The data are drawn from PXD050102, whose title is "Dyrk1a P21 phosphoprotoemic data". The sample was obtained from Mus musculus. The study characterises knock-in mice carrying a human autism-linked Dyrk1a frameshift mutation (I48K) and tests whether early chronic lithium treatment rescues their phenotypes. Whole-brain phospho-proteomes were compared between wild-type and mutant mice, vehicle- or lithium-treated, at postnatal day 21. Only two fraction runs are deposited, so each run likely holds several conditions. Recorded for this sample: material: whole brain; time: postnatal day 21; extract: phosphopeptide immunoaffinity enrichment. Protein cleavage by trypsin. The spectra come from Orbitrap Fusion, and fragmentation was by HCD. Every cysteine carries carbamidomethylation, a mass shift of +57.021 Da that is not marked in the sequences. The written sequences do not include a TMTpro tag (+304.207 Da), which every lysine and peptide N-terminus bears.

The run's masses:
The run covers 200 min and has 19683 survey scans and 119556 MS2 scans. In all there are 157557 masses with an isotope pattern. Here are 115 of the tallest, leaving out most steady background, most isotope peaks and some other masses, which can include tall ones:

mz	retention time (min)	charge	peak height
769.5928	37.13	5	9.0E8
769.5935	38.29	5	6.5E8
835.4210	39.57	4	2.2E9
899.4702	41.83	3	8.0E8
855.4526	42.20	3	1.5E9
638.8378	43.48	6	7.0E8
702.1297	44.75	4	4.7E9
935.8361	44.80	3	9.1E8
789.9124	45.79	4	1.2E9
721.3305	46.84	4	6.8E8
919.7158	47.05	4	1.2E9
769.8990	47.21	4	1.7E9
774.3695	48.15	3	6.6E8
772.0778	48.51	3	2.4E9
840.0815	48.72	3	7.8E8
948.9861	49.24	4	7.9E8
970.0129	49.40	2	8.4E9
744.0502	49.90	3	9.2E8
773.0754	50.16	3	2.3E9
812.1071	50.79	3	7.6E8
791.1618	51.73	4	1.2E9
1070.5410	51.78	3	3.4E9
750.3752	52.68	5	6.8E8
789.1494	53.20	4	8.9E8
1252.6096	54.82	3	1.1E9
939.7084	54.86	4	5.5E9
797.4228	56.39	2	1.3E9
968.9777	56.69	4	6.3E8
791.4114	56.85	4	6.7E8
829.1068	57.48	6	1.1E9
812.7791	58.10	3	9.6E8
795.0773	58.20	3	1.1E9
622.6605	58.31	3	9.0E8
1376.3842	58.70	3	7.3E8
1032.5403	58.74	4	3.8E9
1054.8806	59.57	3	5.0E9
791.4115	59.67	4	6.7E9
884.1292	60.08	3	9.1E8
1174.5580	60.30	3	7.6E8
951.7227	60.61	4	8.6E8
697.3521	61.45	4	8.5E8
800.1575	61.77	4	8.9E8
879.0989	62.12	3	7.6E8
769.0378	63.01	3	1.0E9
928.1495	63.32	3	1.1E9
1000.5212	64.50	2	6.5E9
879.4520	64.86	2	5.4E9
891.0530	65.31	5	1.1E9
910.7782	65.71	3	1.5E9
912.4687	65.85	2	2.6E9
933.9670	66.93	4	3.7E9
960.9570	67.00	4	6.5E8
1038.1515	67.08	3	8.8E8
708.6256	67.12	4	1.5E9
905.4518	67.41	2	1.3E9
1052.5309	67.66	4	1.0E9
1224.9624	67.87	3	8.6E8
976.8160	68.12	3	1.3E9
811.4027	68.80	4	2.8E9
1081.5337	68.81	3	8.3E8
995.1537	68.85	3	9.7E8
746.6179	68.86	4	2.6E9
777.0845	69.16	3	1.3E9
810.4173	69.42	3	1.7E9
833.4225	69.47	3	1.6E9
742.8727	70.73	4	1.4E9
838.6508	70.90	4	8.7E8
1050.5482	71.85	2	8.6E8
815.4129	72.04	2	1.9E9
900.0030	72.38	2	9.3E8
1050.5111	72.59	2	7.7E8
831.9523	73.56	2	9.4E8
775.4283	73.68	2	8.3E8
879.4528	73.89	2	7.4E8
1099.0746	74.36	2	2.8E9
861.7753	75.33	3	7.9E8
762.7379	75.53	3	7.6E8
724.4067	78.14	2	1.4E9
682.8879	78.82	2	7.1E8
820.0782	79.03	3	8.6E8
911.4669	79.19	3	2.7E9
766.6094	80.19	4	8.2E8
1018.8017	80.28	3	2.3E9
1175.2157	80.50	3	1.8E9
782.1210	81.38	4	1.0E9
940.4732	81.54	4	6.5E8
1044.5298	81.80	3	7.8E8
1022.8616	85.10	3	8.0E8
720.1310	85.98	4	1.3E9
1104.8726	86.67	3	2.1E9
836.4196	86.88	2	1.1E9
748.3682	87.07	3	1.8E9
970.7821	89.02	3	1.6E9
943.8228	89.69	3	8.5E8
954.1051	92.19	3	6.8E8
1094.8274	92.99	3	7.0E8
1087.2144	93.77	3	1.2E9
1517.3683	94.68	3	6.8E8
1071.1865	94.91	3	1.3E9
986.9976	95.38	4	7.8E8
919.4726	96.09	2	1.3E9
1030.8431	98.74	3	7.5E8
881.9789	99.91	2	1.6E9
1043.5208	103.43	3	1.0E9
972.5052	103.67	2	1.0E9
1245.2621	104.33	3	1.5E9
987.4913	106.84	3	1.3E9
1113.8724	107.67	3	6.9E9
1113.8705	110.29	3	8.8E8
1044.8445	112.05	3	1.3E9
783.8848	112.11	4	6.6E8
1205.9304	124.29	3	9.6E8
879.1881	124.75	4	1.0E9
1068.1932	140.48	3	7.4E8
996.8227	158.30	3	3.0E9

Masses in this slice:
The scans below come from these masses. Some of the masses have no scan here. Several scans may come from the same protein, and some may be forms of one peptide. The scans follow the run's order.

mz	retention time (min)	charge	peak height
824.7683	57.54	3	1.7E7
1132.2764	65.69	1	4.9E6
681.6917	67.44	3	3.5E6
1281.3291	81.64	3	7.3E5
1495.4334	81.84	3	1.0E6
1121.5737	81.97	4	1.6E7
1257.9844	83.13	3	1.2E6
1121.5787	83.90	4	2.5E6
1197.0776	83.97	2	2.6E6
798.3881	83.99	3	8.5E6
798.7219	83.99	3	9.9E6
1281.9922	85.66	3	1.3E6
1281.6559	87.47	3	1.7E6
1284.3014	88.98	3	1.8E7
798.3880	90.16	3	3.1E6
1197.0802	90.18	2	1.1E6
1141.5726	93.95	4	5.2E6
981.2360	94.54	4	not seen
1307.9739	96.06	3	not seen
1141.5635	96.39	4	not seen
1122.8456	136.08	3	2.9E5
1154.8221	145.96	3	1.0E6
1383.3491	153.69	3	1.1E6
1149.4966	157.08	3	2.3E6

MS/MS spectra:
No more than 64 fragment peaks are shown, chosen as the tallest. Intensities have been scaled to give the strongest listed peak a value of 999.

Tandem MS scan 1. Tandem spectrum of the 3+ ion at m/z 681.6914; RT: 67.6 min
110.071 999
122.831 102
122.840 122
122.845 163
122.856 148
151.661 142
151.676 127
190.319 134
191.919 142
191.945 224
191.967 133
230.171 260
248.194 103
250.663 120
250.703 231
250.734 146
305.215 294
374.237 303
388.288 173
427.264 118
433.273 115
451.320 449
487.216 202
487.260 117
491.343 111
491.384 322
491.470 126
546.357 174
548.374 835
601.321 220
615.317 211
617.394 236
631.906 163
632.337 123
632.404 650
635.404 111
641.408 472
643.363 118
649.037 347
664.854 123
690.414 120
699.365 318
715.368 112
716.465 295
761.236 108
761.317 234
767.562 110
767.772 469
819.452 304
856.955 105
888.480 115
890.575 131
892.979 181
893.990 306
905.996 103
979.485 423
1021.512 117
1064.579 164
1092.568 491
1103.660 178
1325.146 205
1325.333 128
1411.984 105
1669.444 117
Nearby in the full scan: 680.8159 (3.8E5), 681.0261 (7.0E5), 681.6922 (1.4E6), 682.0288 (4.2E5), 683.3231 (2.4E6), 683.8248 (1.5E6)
Rank 1: QLGSECLHVS[Phospho]PK
Certainty: 99%
What each peak is:
* 451.320 = y1
* 548.374 = y2
* 715.368 = y3
* 1064.579 = y6
* 433.273 = b1
* 546.357 = b2
* 690.414 = b4
* 819.452 = b5
* 979.485 = b6
* 1092.568 = b7
* 615.317 = b8(2+)
* 664.854 = b9(2+)
* 617.394 = y3-H3PO4
* 716.465 = y4-H3PO4
* 427.264 = y5-H3PO4(2+)
* 699.365 = b10-H3PO4(2+)
* 649.037 = precursor-H3PO4(3+)
* 110.071 = H immonium
* 305.215 = cleaved tag

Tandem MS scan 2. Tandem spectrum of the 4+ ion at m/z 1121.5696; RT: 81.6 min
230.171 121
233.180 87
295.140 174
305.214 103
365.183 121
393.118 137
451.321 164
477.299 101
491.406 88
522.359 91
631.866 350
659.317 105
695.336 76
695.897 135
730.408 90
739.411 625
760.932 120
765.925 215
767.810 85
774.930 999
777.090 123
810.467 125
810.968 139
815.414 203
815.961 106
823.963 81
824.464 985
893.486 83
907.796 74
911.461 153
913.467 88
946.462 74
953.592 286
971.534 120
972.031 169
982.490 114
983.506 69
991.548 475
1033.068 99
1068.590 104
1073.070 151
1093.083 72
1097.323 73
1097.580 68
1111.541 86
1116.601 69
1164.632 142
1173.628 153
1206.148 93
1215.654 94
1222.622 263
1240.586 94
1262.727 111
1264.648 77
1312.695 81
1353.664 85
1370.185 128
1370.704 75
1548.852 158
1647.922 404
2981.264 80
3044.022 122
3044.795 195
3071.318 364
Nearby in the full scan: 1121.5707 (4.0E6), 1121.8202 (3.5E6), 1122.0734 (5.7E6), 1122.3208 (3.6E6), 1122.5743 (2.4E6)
Rank 1: EKSPPDQSAVPNT[Phospho]PPST[Phospho]PVKLEEAGDGCAK
Certainty: 95%
What each peak is:
* 451.321 = y1
* 522.359 = y2
* 739.411 = y4
* 911.461 = y6
* 982.490 = y7
* 1111.541 = y8
* 1240.586 = y9
* 1353.664 = y10
* 893.486 = y11(2+)
* 991.548 = y13(2+)
* 1222.622 = y17(2+)
* 815.414 = y17(3+)
* 953.592 = b3
* 477.299 = b3(2+)
* 1262.727 = b6
* 631.866 = b6(2+)
* 695.897 = b7(2+)
* 1548.852 = b9
* 774.930 = b9(2+)
* 1647.922 = b10
* 824.464 = b10(2+)
* 1033.068 = y14-H3PO4(2+)
* 1173.628 = y17-H3PO4(2+)
* 730.408 = b8-H2O(2+)
* 765.925 = b9-H2O(2+)
* 971.534 = b13-H3PO4(2+)
* 1068.590 = b15-H3PO4(2+)
* 393.118 = internal-PNT[Phospho]
* 305.214 = cleaved tag
* 972.031 = b13-H3PO4(2+) isotope

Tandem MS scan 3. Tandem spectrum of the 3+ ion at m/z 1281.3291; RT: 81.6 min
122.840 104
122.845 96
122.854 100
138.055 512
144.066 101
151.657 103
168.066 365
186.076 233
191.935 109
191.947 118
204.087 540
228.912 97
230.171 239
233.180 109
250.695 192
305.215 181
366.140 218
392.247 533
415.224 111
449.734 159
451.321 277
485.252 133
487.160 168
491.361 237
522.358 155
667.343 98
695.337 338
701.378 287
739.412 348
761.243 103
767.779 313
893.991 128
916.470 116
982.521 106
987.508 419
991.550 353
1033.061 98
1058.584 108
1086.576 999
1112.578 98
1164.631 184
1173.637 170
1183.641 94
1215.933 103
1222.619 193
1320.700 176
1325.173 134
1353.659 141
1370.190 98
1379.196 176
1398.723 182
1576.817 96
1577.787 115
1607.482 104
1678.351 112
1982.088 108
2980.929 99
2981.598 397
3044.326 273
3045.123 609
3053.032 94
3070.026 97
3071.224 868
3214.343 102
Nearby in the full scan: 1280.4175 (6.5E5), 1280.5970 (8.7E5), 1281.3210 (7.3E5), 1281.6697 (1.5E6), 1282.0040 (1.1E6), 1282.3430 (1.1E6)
Relative to scan 2, this peptide measures about 641.28 Da lighter. Recurring here: scan 2's y1, y2, y4, y10, y13(2+) and y17(2+).
Rank 1: SPPDQSAVPNTPPST[Phospho]PVKLEEAGDGCAK
Certainty: 85%
Not ruled out: SPPDQSAVPNTPPS[Phospho]TPVKLEEAGDGCAK 5%
What each peak is, taking the likeliest candidate:
* 451.321 = y1
* 522.358 = y2
* 739.412 = y4
* 1353.659 = y10
* 1982.088 = y13
* 991.550 = y13(2+)
* 1222.619 = y17(2+)
* 392.247 = b1
* 701.378 = b4
* 916.470 = b6
* 987.508 = b7
* 1086.576 = b8
* 1183.641 = b9
* 1398.723 = b11
* 1033.061 = y14-H3PO4(2+)
* 1173.637 = y17-H3PO4(2+)
* 1370.190 = y20-NH3(2+)
* 1058.584 = a8
* 305.215 = cleaved tag

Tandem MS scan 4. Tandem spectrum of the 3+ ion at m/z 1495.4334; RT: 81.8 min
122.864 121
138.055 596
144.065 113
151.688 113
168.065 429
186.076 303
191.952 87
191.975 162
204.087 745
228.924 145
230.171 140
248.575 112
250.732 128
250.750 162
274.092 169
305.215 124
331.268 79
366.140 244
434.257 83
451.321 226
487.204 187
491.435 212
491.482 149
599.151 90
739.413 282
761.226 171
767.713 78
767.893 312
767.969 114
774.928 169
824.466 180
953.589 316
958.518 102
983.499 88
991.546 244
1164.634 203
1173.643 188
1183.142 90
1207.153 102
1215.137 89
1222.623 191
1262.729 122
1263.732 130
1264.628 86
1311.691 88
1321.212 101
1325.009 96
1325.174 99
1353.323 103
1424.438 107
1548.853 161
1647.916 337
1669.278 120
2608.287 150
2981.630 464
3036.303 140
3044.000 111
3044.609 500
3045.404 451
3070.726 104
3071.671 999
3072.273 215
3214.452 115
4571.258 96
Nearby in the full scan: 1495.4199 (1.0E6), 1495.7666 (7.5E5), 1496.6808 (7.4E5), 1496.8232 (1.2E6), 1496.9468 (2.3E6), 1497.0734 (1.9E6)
Rank 1: EKSPPDQSAVPNT[Phospho]PPST[Phospho]PVKLEEAGDGCAK as its M+1 isotope
Certainty: 55%
Not ruled out: EKSPPDQSAVPNT[Phospho]PPS[Phospho]TPVKLEEAGDGCAK as its M+1 isotope 25%; EKSPPDQSAVPN[Deamidated]T[Phospho]PPS[Phospho]TPVKLEEAGDGCAK 5%
What each peak is, taking the likeliest candidate:
* 451.321 = y1
* 739.413 = y4
* 991.546 = y13(2+)
* 1222.623 = y17(2+)
* 434.257 = b1
* 953.589 = b3
* 1262.729 = b6
* 1548.853 = b9
* 774.928 = b9(2+)
* 1647.916 = b10
* 824.466 = b10(2+)
* 1173.643 = y17-H3PO4(2+)
* 305.215 = cleaved tag
* 1263.732 = b6 isotope

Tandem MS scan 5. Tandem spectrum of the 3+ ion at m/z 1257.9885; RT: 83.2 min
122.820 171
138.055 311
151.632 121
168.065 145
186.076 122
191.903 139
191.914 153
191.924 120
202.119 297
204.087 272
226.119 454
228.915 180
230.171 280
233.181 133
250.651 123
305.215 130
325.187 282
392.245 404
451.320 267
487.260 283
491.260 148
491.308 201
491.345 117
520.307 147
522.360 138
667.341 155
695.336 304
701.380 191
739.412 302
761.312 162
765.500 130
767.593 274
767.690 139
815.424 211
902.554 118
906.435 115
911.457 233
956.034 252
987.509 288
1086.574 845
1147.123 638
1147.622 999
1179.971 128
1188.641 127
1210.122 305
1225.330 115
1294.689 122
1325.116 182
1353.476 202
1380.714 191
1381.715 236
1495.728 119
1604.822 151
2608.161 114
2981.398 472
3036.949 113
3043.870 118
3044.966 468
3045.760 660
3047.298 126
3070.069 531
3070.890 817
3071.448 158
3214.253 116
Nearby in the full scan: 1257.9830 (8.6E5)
Rank 1: SPPDQSAVPNT[Phospho]PPSTPVKLEEGDGCAK as its M+1 isotope
Certainty: 75%
Not ruled out: SPPDQSAVPN[Deamidated]T[Phospho]PPSTPVKLEEGDGCAK 10%
What each peak is, taking the likeliest candidate:
* 451.320 = y1
* 522.360 = y2
* 739.412 = y4
* 911.457 = y6
* 956.034 = y12(2+)
* 1147.123 = y16(2+)
* 392.245 = b1
* 701.380 = b4
* 987.509 = b7
* 1086.574 = b8
* 1188.641 = y17-H3PO4(2+)
* 1380.714 = b11-H3PO4
* 305.215 = cleaved tag
* 1147.622 = y16(2+) isotope
* 1381.715 = b11-H3PO4 isotope

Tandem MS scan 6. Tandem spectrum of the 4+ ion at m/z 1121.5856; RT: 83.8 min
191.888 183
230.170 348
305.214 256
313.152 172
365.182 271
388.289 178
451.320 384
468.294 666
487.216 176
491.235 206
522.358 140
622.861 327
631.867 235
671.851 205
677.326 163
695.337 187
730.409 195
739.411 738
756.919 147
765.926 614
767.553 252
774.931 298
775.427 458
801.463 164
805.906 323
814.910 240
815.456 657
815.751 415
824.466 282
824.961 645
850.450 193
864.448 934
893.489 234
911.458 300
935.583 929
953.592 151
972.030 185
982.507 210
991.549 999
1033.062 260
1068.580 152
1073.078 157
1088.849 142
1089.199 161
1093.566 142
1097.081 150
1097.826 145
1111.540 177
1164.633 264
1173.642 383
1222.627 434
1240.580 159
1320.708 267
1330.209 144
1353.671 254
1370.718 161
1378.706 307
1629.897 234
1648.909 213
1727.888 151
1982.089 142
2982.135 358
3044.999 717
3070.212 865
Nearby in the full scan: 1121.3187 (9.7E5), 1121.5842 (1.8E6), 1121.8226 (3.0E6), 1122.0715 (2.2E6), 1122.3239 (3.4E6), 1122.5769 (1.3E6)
Same precursor as scan 2, but 2 min later. A modification may sit on another residue here, which would move the fragments between the two sites. The peaks in common include that scan's y4, y6, y8, y9, y10, y11(2+), y13(2+) and y17(2+).
Rank 1: EKS[Phospho]PPDQSAVPNTPPST[Phospho]PVKLEEAGDGCAK
Certainty: 80%
Not ruled out: EKS[Phospho]PPDQSAVPNTPPS[Phospho]TPVKLEEAGDGCAK 10%
What each peak is, taking the likeliest candidate:
* 451.320 = y1
* 522.358 = y2
* 739.411 = y4
* 911.458 = y6
* 1111.540 = y8
* 1240.580 = y9
* 1353.671 = y10
* 893.489 = y11(2+)
* 1982.089 = y13
* 991.549 = y13(2+)
* 1222.627 = y17(2+)
* 1378.706 = y20(2+)
* 671.851 = b6(2+)
* 814.910 = b9(2+)
* 1727.888 = b10
* 864.448 = b10(2+)
* 1033.062 = y14-H3PO4(2+)
* 1173.642 = y17-H3PO4(2+)
* 935.583 = b3-H3PO4
* 468.294 = b3-H3PO4(2+)
* 622.861 = b6-H3PO4(2+)
* 730.409 = b8-H3PO4(2+)
* 765.926 = b9-H3PO4(2+)
* 805.906 = b9-H2O(2+)
* 815.456 = b10-H3PO4(2+)
* 1068.580 = b15-H3PO4(2+)
* 1097.081 = precursor-H3PO4(4+)
* 313.152 = internal-PNT
* 305.214 = cleaved tag

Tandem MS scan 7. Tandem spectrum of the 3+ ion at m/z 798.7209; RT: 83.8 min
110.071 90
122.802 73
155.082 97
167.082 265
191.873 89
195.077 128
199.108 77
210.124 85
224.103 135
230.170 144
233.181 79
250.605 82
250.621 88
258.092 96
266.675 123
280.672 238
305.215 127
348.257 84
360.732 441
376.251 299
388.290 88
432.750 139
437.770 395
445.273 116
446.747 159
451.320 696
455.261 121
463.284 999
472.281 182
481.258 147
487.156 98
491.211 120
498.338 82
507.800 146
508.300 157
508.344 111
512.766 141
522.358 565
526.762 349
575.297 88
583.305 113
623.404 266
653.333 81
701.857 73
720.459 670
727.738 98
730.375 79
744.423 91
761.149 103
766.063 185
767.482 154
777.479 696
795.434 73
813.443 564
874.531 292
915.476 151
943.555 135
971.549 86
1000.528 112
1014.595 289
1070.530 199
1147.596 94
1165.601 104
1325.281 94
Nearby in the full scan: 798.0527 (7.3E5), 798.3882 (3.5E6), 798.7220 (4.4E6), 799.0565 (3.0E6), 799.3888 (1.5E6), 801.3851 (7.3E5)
Rank 1: ASPPSS[Phospho]PCLAS[Phospho]PGPTAK as its M+1 isotope
Certainty: 98%
What each peak is:
* 451.320 = y1
* 522.358 = y2
* 623.404 = y3
* 720.459 = y4
* 360.732 = y4(2+)
* 777.479 = y5
* 874.531 = y6
* 437.770 = y6(2+)
* 376.251 = b1
* 463.284 = b2
* 744.423 = b5
* 943.555 = y7-H3PO4
* 472.281 = y7-H3PO4(2+)
* 1014.595 = y8-H3PO4
* 507.800 = y8-H3PO4(2+)
* 445.273 = b2-H2O
* 813.443 = b6-H3PO4
* 1070.530 = b8-H3PO4
* 348.257 = a1
* 155.082 = internal-PG
* 199.108 = internal-PT
* 258.092 = internal-PC
* 305.215 = cleaved tag
* 508.300 = y8-H3PO4(2+) isotope

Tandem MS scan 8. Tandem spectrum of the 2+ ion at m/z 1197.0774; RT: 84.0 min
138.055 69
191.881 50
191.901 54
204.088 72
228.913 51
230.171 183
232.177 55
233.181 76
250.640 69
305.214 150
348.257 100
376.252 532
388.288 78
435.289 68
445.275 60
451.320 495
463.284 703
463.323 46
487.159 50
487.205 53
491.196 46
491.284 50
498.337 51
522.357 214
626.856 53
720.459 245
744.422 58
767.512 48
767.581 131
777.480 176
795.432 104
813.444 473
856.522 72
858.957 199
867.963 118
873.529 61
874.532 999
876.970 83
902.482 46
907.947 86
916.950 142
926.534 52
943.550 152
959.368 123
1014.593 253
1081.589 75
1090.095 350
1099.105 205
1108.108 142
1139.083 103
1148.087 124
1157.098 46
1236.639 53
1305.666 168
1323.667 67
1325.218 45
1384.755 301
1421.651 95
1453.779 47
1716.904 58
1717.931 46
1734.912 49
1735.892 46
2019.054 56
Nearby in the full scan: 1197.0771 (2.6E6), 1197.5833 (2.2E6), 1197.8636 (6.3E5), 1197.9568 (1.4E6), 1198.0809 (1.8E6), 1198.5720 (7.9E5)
Rank 1: ASPPSS[Phospho]PCLAS[Phospho]PGPTAK
Certainty: 98%
What each peak is:
* 451.320 = y1
* 522.357 = y2
* 720.459 = y4
* 777.480 = y5
* 874.532 = y6
* 376.252 = b1
* 463.284 = b2
* 744.422 = b5
* 856.522 = y6-H2O
* 943.550 = y7-H3PO4
* 1014.593 = y8-H3PO4
* 1384.755 = y11-H3PO4
* 916.950 = y15-H3PO4(2+)
* 445.275 = b2-H2O
* 813.444 = b6-H3PO4
* 1421.651 = b11-H3PO4
* 348.257 = a1
* 435.289 = a2
* 1148.087 = precursor-H3PO4(2+)
* 305.214 = cleaved tag

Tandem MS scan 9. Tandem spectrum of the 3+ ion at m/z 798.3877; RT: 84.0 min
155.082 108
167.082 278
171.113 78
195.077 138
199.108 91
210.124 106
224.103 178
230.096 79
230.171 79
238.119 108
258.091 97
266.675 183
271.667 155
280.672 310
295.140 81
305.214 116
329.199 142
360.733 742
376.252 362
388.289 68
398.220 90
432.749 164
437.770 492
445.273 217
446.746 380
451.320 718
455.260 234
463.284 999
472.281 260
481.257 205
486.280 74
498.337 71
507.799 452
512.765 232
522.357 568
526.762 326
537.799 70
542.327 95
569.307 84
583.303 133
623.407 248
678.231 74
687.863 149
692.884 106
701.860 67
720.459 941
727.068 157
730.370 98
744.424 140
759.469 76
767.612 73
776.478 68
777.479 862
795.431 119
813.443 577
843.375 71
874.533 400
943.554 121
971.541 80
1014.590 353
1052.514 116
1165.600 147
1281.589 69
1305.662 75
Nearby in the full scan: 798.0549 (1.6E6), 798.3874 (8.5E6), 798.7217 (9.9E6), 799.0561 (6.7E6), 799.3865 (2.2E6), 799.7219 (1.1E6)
Same neutral mass as scan 8, in a different charge state and at about the same time. Recurring here: that scan's b1, b2, b5, y1, y2, y4, y5 and y6.
Rank 1: ASPPSS[Phospho]PCLAS[Phospho]PGPTAK
Certainty: 98%
What each peak is:
* 451.320 = y1
* 522.357 = y2
* 623.407 = y3
* 720.459 = y4
* 360.733 = y4(2+)
* 777.479 = y5
* 874.533 = y6
* 437.770 = y6(2+)
* 376.252 = b1
* 463.284 = b2
* 744.424 = b5
* 1281.589 = b9
* 759.469 = y5-H2O
* 943.554 = y7-H3PO4
* 472.281 = y7-H3PO4(2+)
* 1014.590 = y8-H3PO4
* 507.799 = y8-H3PO4(2+)
* 692.884 = y11-H3PO4(2+)
* 445.273 = b2-H2O
* 542.327 = b3-H2O
* 813.443 = b6-H3PO4
* 155.082 = internal-PG
* 171.113 = internal-PT-CO
* 199.108 = internal-PT
* 230.096 = internal-PC-CO
* 258.091 = internal-PC
* 305.214 = cleaved tag

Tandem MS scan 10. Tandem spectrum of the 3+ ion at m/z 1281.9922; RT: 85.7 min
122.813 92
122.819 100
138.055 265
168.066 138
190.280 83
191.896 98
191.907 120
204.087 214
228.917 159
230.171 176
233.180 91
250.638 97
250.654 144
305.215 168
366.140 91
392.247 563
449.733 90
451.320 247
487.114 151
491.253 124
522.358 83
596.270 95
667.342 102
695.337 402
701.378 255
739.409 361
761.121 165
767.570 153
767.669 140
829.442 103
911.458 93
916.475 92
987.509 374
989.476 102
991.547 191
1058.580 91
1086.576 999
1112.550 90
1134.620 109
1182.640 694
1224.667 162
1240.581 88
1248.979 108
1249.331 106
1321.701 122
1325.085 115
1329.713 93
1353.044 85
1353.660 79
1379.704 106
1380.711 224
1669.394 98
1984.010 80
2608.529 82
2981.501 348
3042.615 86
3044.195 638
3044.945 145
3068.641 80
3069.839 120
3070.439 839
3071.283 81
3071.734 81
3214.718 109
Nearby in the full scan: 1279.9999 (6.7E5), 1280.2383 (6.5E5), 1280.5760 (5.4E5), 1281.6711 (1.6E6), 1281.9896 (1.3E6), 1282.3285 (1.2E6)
Rank 1: SPPDQSAVPNT[Phospho]PPSTPVKLEEAGDGCAK as its M+2 isotope
Certainty: 98%
What each peak is:
* 451.320 = y1
* 522.358 = y2
* 739.409 = y4
* 911.458 = y6
* 1240.581 = y9
* 1353.660 = y10
* 991.547 = y13(2+)
* 1182.640 = y17(2+)
* 392.247 = b1
* 701.378 = b4
* 829.442 = b5
* 916.475 = b6
* 987.509 = b7
* 1086.576 = b8
* 1329.713 = y20-H3PO4(2+)
* 1380.711 = b11-H3PO4
* 1058.580 = a8
* 596.270 = internal-PPDQSA
* 305.215 = cleaved tag

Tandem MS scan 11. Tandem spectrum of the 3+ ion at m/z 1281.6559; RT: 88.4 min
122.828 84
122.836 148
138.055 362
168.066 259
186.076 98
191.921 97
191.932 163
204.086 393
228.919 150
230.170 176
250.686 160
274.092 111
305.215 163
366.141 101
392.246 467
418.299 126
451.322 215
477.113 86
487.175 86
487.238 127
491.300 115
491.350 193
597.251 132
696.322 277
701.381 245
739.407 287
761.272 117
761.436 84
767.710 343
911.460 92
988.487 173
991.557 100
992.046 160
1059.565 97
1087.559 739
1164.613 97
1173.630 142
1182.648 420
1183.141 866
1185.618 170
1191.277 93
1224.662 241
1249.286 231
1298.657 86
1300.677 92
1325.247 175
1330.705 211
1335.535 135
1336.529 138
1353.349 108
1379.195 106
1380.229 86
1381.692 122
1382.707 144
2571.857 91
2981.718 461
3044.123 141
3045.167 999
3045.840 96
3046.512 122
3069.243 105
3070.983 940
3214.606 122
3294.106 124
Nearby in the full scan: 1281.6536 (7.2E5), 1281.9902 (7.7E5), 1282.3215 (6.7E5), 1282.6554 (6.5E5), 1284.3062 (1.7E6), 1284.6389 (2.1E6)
Rank 1: SPPDQS[Phospho]AVPN[Deamidated]TPPSTPVKLEEAGDGCAK
Certainty: 50%
Not ruled out: SPPDQS[Phospho]AVPNTPPSTPVKLEEAGDGCAK as its M+1 isotope 20%; SPPDQ[Deamidated]S[Phospho]AVPNTPPSTPVKLEEAGDGCAK 10%; other 20%
What each peak is, taking the likeliest candidate:
* 451.322 = y1
* 739.407 = y4
* 911.460 = y6
* 991.557 = y13(2+)
* 1182.648 = y17(2+)
* 392.246 = b1
* 701.381 = b4
* 1173.630 = y17-H2O(2+)
* 1224.662 = y18-NH3(2+)
* 1330.705 = y20-NH3(2+)
* 1380.229 = y21-NH3(2+)
* 1381.692 = b11-H3PO4
* 305.215 = cleaved tag
* 1183.141 = y17(2+) isotope

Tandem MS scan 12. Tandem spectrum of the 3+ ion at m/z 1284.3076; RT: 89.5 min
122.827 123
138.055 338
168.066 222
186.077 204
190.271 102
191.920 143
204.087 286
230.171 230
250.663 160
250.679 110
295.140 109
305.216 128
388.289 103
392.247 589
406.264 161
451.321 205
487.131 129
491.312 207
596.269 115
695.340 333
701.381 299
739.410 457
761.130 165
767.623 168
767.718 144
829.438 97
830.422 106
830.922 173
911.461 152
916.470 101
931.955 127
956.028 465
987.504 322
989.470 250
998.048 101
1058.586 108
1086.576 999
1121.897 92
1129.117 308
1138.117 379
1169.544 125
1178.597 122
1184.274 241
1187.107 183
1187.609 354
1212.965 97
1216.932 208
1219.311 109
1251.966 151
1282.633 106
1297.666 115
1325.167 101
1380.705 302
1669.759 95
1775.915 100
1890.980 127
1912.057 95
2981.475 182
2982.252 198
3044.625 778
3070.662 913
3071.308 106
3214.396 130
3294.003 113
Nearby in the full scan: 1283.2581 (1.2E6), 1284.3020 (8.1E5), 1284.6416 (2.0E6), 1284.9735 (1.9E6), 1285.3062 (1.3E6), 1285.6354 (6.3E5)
Rank 1: SPPDQSAVPNT[Phospho]PPST[Phospho]PVKLEEGDGCAK
Certainty: 65%
Not ruled out: SPPDQSAVPNT[Phospho]PPS[Phospho]TPVKLEEGDGCAK 30%
What each peak is, taking the likeliest candidate:
* 451.321 = y1
* 739.410 = y4
* 911.461 = y6
* 1169.544 = y8
* 1282.633 = y9
* 956.028 = y12(2+)
* 1187.107 = y16(2+)
* 392.247 = b1
* 701.381 = b4
* 829.438 = b5
* 916.470 = b6
* 987.504 = b7
* 1086.576 = b8
* 1297.666 = b10
* 1138.117 = y16-H3PO4(2+)
* 1178.597 = y16-NH3(2+)
* 1380.705 = b11-H3PO4
* 1058.586 = a8
* 596.269 = internal-PPDQSA
* 305.216 = cleaved tag
* 1187.609 = y16(2+) isotope

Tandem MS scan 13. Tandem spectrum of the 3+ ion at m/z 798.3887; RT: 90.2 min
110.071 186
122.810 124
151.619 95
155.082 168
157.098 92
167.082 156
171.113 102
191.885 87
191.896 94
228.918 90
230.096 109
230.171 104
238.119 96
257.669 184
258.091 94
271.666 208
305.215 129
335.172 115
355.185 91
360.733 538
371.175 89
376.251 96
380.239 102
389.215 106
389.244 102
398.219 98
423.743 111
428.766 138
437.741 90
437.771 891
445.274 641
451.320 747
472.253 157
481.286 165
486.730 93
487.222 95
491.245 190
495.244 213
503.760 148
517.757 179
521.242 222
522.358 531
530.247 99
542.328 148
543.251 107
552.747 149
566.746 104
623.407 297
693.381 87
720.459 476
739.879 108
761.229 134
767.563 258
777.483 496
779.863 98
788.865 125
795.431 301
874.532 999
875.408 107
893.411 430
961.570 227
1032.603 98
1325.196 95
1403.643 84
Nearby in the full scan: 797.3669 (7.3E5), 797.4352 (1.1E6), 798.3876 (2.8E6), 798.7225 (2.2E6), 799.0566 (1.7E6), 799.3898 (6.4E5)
The same precursor as scan 9, but 6 min later. A modification may sit on another residue here, which would move the fragments between the two sites. The peaks in common include that scan's y1, y2, y3, y4, y4(2+), y5, y6 and y6(2+).
Rank 1: AS[Phospho]PPSS[Phospho]PCLASPGPTAK
Certainty: 75%
Not ruled out: AS[Phospho]PPS[Phospho]SPCLASPGPTAK 20%
What each peak is, taking the likeliest candidate:
* 451.320 = y1
* 522.358 = y2
* 623.407 = y3
* 720.459 = y4
* 360.733 = y4(2+)
* 777.483 = y5
* 389.244 = y5(2+)
* 874.532 = y6
* 437.771 = y6(2+)
* 961.570 = y7
* 481.286 = y7(2+)
* 1032.603 = y8
* 376.251 = b1
* 543.251 = b2
* 380.239 = y5-H2O(2+)
* 428.766 = y6-H2O(2+)
* 693.381 = y11-NH3(2+)
* 445.274 = b2-H3PO4
* 542.328 = b3-H3PO4
* 893.411 = b6-H3PO4
* 155.082 = internal-PG
* 230.096 = internal-PC-CO
* 258.091 = internal-PC
* 371.175 = internal-PCL
* 305.215 = cleaved tag

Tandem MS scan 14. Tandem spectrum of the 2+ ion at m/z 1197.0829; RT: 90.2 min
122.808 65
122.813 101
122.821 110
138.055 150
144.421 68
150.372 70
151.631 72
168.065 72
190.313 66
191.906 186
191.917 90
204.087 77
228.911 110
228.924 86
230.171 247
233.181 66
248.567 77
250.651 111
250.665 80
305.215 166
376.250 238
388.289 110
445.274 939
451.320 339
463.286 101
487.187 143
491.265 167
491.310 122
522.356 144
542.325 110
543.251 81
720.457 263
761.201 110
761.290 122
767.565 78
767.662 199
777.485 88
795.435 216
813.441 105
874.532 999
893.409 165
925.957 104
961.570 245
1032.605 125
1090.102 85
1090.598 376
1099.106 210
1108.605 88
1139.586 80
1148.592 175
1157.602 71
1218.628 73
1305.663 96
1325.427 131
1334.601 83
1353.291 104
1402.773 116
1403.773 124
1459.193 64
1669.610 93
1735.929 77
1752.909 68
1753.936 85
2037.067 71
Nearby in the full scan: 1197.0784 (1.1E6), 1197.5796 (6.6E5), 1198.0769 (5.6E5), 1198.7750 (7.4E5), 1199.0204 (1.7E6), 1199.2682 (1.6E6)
Same neutral mass as scan 9, at another charge, but 6 min later. A modification may sit on another residue here, which would move the fragments between the two sites. The peaks in common include scan 9's b1, y1, y2, y4, y5 and y6.
Rank 1: AS[Phospho]PPSS[Phospho]PCLASPGPTAK
Certainty: 80%
Not ruled out: AS[Phospho]PPS[Phospho]SPCLASPGPTAK 20%
What each peak is, taking the likeliest candidate:
* 451.320 = y1
* 522.356 = y2
* 720.457 = y4
* 777.485 = y5
* 874.532 = y6
* 961.570 = y7
* 1032.605 = y8
* 1402.773 = y11
* 925.957 = y15(2+)
* 376.250 = b1
* 543.251 = b2
* 1752.909 = y15-H3PO4
* 445.274 = b2-H3PO4
* 542.325 = b3-H3PO4
* 893.409 = b6-H3PO4
* 1334.601 = b10-H3PO4
* 305.215 = cleaved tag
* 1403.773 = y11 isotope

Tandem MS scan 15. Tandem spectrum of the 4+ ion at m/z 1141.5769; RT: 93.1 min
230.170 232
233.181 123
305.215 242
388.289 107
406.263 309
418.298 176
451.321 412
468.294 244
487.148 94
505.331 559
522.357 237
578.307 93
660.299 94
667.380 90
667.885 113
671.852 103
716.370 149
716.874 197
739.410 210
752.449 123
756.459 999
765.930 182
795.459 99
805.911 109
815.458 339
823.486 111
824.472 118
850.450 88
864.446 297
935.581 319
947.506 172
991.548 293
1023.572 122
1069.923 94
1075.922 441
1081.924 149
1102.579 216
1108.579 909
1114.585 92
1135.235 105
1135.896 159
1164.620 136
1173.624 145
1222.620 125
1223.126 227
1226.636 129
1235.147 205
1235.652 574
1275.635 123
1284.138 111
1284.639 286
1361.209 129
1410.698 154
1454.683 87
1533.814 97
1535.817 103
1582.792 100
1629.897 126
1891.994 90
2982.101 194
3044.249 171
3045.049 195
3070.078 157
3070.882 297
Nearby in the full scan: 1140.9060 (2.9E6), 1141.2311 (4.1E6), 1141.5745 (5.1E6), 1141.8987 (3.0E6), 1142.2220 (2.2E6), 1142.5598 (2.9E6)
Compared with scan 2, the neutral mass is about 80.03 Da heavier. Shared peaks include that scan's y1, y2, y4, y13(2+) and y17(2+).
Rank 1: EKS[Phospho]PPDQSAVPNT[Phospho]PPST[Phospho]PVKLEEAGDGCAK
Certainty: 60%
Not ruled out: EKS[Phospho]PPDQSAVPNT[Phospho]PPS[Phospho]TPVKLEEAGDGCAK 25%; other 15%
What each peak is, taking the likeliest candidate:
* 451.321 = y1
* 522.357 = y2
* 739.410 = y4
* 991.548 = y13(2+)
* 1222.620 = y17(2+)
* 671.852 = b6(2+)
* 864.446 = b10(2+)
* 505.331 = y2-NH3
* 1173.624 = y17-H3PO4(2+)
* 935.581 = b3-H3PO4
* 468.294 = b3-H3PO4(2+)
* 765.930 = b9-H3PO4(2+)
* 805.911 = b9-H2O(2+)
* 1629.897 = b10-H3PO4
* 815.458 = b10-H3PO4(2+)
* 406.263 = a1
* 305.215 = cleaved tag
* 1223.126 = y17(2+) isotope

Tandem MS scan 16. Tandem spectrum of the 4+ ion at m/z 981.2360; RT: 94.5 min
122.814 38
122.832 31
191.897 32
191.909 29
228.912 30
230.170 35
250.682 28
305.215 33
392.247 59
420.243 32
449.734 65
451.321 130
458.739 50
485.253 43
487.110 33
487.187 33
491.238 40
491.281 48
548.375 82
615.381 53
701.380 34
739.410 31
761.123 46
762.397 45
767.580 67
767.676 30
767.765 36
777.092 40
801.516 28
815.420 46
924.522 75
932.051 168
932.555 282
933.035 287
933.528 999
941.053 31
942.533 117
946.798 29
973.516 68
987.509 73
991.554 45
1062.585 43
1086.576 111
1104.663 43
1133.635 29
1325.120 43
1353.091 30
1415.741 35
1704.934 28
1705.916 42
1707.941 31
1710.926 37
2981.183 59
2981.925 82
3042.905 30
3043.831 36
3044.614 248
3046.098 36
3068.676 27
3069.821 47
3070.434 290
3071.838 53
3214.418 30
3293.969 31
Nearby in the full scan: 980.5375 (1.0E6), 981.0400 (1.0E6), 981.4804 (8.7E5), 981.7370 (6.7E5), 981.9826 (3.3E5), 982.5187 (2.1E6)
Rank 1: SPPDQSAVPNT[Phospho]PPST[Phospho]PVKLEEAGDGCAK
Certainty: 50%
Not ruled out: SPPDQSAVPNT[Phospho]PPS[Phospho]TPVKLEEAGDGCAK 25%; SPPDQSAVPNTPPS[Phospho]T[Phospho]PVKLEEAGDGCAK 15%
What each peak is, taking the likeliest candidate:
* 451.321 = y1
* 739.410 = y4
* 991.554 = y13(2+)
* 815.420 = y17(3+)
* 392.247 = b1
* 701.380 = b4
* 987.509 = b7
* 1086.576 = b8
* 305.215 = cleaved tag

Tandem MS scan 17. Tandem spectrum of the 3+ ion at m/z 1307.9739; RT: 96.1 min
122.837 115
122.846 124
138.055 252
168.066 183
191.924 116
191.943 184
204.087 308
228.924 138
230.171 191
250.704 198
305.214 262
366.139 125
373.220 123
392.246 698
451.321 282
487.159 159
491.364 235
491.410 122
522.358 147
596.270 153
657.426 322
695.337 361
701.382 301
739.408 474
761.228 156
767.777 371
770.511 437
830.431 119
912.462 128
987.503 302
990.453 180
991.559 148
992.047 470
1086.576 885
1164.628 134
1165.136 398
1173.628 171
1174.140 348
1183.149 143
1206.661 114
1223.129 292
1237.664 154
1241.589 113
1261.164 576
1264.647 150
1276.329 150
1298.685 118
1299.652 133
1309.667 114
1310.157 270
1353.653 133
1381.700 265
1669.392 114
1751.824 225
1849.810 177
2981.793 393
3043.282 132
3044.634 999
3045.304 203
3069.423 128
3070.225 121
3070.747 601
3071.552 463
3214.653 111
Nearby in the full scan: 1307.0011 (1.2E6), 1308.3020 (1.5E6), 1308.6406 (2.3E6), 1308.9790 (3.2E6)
Compared with scan 3, the neutral mass is about 79.93 Da heavier. The peaks in common include that scan's b4, b7, b8, y1, y2, y4, y10 and y13(2+).
Rank 1: SPPDQSAVPNT[Phospho]PPST[Phospho]PVKLEEAGDGCAK
Certainty: 55%
Not ruled out: SPPDQSAVPNT[Phospho]PPS[Phospho]TPVKLEEAGDGCAK 30%; SPPDQSAVPNTPPS[Phospho]T[Phospho]PVKLEEAGDGCAK 5%
What each peak is, taking the likeliest candidate:
* 451.321 = y1
* 522.358 = y2
* 739.408 = y4
* 1353.653 = y10
* 991.559 = y13(2+)
* 392.246 = b1
* 701.382 = b4
* 987.503 = b7
* 1086.576 = b8
* 1173.628 = y17-H3PO4(2+)
* 596.270 = internal-PPDQSA
* 305.214 = cleaved tag
* 1174.140 = y17-H3PO4(2+) isotope

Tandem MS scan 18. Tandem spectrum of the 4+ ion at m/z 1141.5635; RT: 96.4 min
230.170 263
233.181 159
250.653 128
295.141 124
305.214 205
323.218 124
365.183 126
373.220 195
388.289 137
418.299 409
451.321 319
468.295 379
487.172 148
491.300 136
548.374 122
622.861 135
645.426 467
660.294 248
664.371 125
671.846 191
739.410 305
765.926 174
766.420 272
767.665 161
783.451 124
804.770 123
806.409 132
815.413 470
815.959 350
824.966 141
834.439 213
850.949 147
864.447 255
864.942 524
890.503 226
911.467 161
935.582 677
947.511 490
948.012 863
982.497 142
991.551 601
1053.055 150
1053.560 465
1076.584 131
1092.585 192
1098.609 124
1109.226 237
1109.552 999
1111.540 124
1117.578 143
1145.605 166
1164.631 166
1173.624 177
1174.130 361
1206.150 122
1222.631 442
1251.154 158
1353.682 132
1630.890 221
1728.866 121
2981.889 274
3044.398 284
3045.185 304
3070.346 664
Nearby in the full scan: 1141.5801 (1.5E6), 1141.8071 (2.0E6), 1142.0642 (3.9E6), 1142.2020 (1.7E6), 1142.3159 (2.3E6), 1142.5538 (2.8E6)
Compared with scan 2, the neutral mass is about 79.98 Da heavier. Shared peaks include scan 2's y4, y6, y7, y8, y10, y13(2+), y17(2+) and y17(3+). Moved by the same mass, divided by the ion's charge: that scan's b6(2+) to 671.846, b10(2+) to 864.447.
Rank 1: EKS[Phospho]PPDQSAVPNT[Phospho]PPST[Phospho]PVKLEEAGDGCAK
Certainty: 65%
Not ruled out: EKS[Phospho]PPDQSAVPNT[Phospho]PPS[Phospho]TPVKLEEAGDGCAK 25%; other 10%
What each peak is, taking the likeliest candidate:
* 451.321 = y1
* 739.410 = y4
* 911.467 = y6
* 982.497 = y7
* 1111.540 = y8
* 1353.682 = y10
* 991.551 = y13(2+)
* 1222.631 = y17(2+)
* 815.413 = y17(3+)
* 671.846 = b6(2+)
* 864.447 = b10(2+)
* 1076.584 = y15-H3PO4(2+)
* 1173.624 = y17-H3PO4(2+)
* 935.582 = b3-H3PO4
* 468.295 = b3-H3PO4(2+)
* 622.861 = b6-H3PO4(2+)
* 765.926 = b9-H3PO4(2+)
* 806.409 = b9-NH3(2+)
* 305.214 = cleaved tag
* 864.942 = b10(2+) isotope
* 1174.130 = y17-H3PO4(2+) isotope

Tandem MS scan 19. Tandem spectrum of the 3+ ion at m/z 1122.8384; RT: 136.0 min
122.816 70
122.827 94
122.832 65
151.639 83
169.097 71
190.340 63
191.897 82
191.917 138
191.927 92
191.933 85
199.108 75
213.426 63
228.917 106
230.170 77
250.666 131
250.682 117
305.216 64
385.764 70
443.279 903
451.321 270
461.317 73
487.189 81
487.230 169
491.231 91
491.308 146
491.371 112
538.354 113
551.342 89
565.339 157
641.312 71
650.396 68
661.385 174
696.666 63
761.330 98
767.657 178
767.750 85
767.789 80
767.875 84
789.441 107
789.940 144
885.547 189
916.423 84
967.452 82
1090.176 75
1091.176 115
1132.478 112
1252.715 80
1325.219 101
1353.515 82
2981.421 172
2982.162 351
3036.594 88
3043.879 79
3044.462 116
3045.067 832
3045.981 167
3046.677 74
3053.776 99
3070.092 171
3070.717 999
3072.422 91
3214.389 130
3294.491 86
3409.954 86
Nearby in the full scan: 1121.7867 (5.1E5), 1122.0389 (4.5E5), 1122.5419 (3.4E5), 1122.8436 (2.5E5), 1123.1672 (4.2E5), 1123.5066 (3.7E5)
Rank 1: RPVLDPFIGYDEDS[Phospho]MDSETSSMTSFR
Certainty: 45%
Not ruled out: RPVLDPFIGYDEDSMDS[Phospho]ETSSMTSFR 35%; RPVLDPFIGY[Phospho]DEDSMDSETSSMTSFR 5%; other 15%
What each peak is, taking the likeliest candidate:
* 641.312 = y5
* 916.423 = y8
* 1132.478 = y10
* 461.317 = b1
* 385.764 = b4(2+)
* 885.547 = b5
* 443.279 = b5(2+)
* 565.339 = b7(2+)
* 650.396 = b9(2+)
* 789.441 = b11(2+)
* 1090.176 = precursor-H3PO4(3+)
* 305.216 = cleaved tag
* 789.940 = b11(2+) isotope

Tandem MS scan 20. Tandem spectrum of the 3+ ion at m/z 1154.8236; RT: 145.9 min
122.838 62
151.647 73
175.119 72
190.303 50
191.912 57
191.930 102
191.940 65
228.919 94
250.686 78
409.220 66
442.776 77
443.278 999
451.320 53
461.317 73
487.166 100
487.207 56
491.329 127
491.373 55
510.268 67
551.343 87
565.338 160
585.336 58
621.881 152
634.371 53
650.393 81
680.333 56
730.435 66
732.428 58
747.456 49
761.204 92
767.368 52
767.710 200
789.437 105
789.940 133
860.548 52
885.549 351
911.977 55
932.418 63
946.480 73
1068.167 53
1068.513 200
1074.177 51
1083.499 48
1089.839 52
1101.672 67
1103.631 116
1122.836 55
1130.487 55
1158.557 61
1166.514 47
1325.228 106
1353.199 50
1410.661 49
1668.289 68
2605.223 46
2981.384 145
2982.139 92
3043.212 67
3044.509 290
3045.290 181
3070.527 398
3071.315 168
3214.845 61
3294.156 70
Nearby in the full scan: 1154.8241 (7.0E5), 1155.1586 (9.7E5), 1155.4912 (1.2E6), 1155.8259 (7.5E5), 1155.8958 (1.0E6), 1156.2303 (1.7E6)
Rank 1: RPVLDPFIGYDEDS[Phospho]MDS[Phospho]ETSSM[Oxidation]TSFR
Certainty: 80%
Not ruled out: other 20%
What each peak is:
* 175.119 = y1
* 409.220 = y3
* 510.268 = y4
* 932.418 = y8
* 461.317 = b1
* 885.549 = b5
* 443.278 = b5(2+)
* 565.338 = b7(2+)
* 621.881 = b8(2+)
* 650.393 = b9(2+)
* 789.437 = b11(2+)
* 680.333 = y6-CH4SO
* 767.368 = y7-CH4SO
* 1130.487 = y10-H3PO4
* 789.940 = b11(2+) isotope

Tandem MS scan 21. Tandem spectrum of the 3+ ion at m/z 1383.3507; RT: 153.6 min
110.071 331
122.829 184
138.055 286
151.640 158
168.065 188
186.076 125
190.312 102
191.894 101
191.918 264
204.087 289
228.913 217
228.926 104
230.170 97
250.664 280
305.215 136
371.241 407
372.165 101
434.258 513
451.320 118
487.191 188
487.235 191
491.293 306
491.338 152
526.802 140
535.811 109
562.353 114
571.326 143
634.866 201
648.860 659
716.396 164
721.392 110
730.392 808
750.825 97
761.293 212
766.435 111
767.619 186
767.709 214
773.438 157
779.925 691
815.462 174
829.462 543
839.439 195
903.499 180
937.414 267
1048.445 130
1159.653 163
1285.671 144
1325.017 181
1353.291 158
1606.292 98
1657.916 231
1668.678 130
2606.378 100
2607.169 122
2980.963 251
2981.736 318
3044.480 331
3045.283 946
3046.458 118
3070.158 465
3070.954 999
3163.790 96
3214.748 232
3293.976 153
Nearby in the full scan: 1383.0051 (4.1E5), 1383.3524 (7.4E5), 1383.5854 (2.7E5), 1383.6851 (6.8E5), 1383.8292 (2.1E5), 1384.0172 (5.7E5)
Rank 1: EPLELTTAHYVVFPS[Phospho]GSLEETVQAVQPSSQS[Phospho]PVR as its M+1 isotope
Certainty: 25%
Not ruled out: EPLELTTAHYVVFPSGS[Phospho]LEETVQAVQPSSQS[Phospho]PVR as its M+1 isotope 20%; EPLELTTAHYVVFPSGSLEET[Phospho]VQAVQPSSQS[Phospho]PVR as its M+1 isotope 20%; EPLELTTAHYVVFPS[Phospho]GSLEETVQAVQPSS[Phospho]QSPVR as its M+1 isotope 5%; other 30%
What each peak is, taking the likeliest candidate:
* 371.241 = y3
* 937.414 = y8
* 434.258 = b1
* 773.438 = b4
* 1159.653 = b8
* 648.860 = b9(2+)
* 730.392 = b10(2+)
* 779.925 = b11(2+)
* 1657.916 = b12
* 829.462 = b12(2+)
* 839.439 = y8-H3PO4
* 1048.445 = y9-NH3
* 721.392 = b10-H2O(2+)
* 372.165 = internal-AHY
* 110.071 = H immonium
* 305.215 = cleaved tag

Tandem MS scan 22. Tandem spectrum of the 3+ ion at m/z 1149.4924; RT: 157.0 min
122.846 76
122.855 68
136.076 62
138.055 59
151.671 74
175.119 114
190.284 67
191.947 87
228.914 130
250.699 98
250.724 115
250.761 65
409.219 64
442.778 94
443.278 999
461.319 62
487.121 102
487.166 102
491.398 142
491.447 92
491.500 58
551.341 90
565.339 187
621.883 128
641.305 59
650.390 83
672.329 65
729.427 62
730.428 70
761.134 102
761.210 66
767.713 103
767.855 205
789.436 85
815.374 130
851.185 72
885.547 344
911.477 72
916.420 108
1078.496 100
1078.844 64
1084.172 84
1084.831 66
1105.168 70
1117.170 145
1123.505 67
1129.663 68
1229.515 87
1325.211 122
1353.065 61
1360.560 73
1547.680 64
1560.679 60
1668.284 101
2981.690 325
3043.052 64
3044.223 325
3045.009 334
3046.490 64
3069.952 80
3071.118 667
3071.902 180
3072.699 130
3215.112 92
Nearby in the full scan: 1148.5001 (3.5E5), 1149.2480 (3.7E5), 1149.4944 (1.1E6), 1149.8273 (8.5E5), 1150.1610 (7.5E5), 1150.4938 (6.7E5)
Rank 1: RPVLDPFIGYDEDS[Phospho]MDS[Phospho]ETSSMTSFR
Certainty: 95%
What each peak is:
* 175.119 = y1
* 409.219 = y3
* 641.305 = y5
* 815.374 = y7
* 916.420 = y8
* 461.319 = b1
* 885.547 = b5
* 443.278 = b5(2+)
* 1129.663 = b7
* 565.339 = b7(2+)
* 621.883 = b8(2+)
* 650.390 = b9(2+)
* 789.436 = b11(2+)
* 911.477 = b13(2+)
* 1229.515 = y11-H3PO4
* 1360.560 = y12-H3PO4
* 136.076 = Y immonium

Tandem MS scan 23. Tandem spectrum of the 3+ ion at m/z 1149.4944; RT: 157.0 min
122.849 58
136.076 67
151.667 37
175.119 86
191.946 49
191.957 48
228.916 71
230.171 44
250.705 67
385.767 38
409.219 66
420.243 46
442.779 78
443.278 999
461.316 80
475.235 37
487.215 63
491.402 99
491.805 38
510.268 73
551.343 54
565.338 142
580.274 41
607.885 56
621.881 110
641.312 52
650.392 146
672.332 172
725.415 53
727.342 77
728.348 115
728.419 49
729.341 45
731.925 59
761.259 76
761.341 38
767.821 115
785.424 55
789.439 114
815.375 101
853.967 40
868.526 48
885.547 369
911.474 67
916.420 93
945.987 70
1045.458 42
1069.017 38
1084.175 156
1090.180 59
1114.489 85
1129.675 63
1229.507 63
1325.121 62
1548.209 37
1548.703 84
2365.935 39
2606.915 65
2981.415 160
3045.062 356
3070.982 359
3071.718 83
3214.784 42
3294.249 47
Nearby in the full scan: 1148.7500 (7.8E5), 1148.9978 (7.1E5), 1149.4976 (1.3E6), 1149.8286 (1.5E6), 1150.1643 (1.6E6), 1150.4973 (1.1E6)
Same precursor as scan 22 and at about the same time. Shared peaks include scan 22's b9(2+), b11(2+), b13(2+), y1, y3, y5, y7 and y8.
Rank 1: RPVLDPFIGYDEDS[Phospho]MDS[Phospho]ETSSMTSFR
Certainty: 99%
What each peak is:
* 175.119 = y1
* 409.219 = y3
* 510.268 = y4
* 641.312 = y5
* 728.348 = y6
* 815.375 = y7
* 916.420 = y8
* 1045.458 = y9
* 461.316 = b1
* 385.767 = b4(2+)
* 885.547 = b5
* 443.278 = b5(2+)
* 491.805 = b6(2+)
* 1129.675 = b7
* 565.338 = b7(2+)
* 621.881 = b8(2+)
* 650.392 = b9(2+)
* 731.925 = b10(2+)
* 789.439 = b11(2+)
* 853.967 = b12(2+)
* 911.474 = b13(2+)
* 1114.489 = y10-H3PO4
* 1229.507 = y11-H3PO4
* 868.526 = b5-NH3
* 945.987 = b14-H3PO4(2+)
* 1069.017 = b16-H3PO4(2+)
* 136.076 = Y immonium

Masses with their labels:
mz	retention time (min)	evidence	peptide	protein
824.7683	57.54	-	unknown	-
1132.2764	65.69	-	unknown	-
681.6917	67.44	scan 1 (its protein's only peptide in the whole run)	QLGSECLHVS[Phospho]PK	Acot1 (rests on one peptide)
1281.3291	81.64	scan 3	SPPDQSAVPNTPPST[Phospho]PVKLEEAGDGCAK (site uncertain)	a variant or close relative of Add1
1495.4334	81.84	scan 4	EKSPPDQSAVPNT[Phospho]PPST[Phospho]PVKLEEAGDGCAK as its M+1 isotope (modification uncertain)	a variant or close relative of Add1
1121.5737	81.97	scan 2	EKSPPDQSAVPNT[Phospho]PPST[Phospho]PVKLEEAGDGCAK	a variant or close relative of Add1
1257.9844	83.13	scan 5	SPPDQSAVPNT[Phospho]PPSTPVKLEEGDGCAK as its M+1 isotope (uncertain)	a variant or close relative of Add1
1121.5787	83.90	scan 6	EKS[Phospho]PPDQSAVPNTPPST[Phospho]PVKLEEAGDGCAK (site uncertain)	a variant or close relative of Add1
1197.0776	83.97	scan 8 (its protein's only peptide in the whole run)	ASPPSS[Phospho]PCLAS[Phospho]PGPTAK	Slc7a4 (rests on one peptide)
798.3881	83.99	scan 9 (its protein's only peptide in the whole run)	ASPPSS[Phospho]PCLAS[Phospho]PGPTAK	Slc7a4 (rests on one peptide)
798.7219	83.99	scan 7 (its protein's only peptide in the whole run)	ASPPSS[Phospho]PCLAS[Phospho]PGPTAK as its M+1 isotope	Slc7a4 (rests on one peptide)
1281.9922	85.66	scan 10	SPPDQSAVPNT[Phospho]PPSTPVKLEEAGDGCAK as its M+2 isotope	a variant or close relative of Add1
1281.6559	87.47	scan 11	SPPDQS[Phospho]AVPN[Deamidated]TPPSTPVKLEEAGDGCAK (uncertain)	a variant or close relative of Add1
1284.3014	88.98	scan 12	SPPDQSAVPNT[Phospho]PPST[Phospho]PVKLEEGDGCAK (site uncertain)	a variant or close relative of Add1
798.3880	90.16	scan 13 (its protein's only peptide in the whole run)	AS[Phospho]PPSS[Phospho]PCLASPGPTAK (site uncertain)	Slc7a4 (rests on one peptide)
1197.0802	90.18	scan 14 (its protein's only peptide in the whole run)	AS[Phospho]PPSS[Phospho]PCLASPGPTAK (site uncertain)	Slc7a4 (rests on one peptide)
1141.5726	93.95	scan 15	EKS[Phospho]PPDQSAVPNT[Phospho]PPST[Phospho]PVKLEEAGDGCAK (site uncertain)	a variant or close relative of Add1
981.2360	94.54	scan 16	SPPDQSAVPNT[Phospho]PPST[Phospho]PVKLEEAGDGCAK (site uncertain)	a variant or close relative of Add1
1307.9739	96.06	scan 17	SPPDQSAVPNT[Phospho]PPST[Phospho]PVKLEEAGDGCAK (site uncertain)	a variant or close relative of Add1
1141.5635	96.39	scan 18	EKS[Phospho]PPDQSAVPNT[Phospho]PPST[Phospho]PVKLEEAGDGCAK (site uncertain)	a variant or close relative of Add1
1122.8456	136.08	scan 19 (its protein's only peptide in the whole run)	RPVLDPFIGYDEDS[Phospho]MDSETSSMTSFR (site uncertain)	Jakmip2 (rests on one peptide)
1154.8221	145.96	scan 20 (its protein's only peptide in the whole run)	RPVLDPFIGYDEDS[Phospho]MDS[Phospho]ETSSM[Oxidation]TSFR (uncertain)	Jakmip2, if the peptide is right (rests on one peptide)
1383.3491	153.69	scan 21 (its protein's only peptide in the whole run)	EPLELTTAHYVVFPS[Phospho]GSLEETVQAVQPSSQS[Phospho]PVR as its M+1 isotope (only a guess)	Slc7a4, if the peptide is right (rests on one peptide)
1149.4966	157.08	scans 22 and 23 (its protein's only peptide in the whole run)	RPVLDPFIGYDEDS[Phospho]MDS[Phospho]ETSSMTSFR	Jakmip2 (rests on one peptide)

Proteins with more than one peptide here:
- Scans 2, 3, 4, 5, 6, 10, 11, 12, 15, 16, 17 and 18: 3 peptides of Alpha-adducin (Add1, Q9QYC0) or of its close relatives.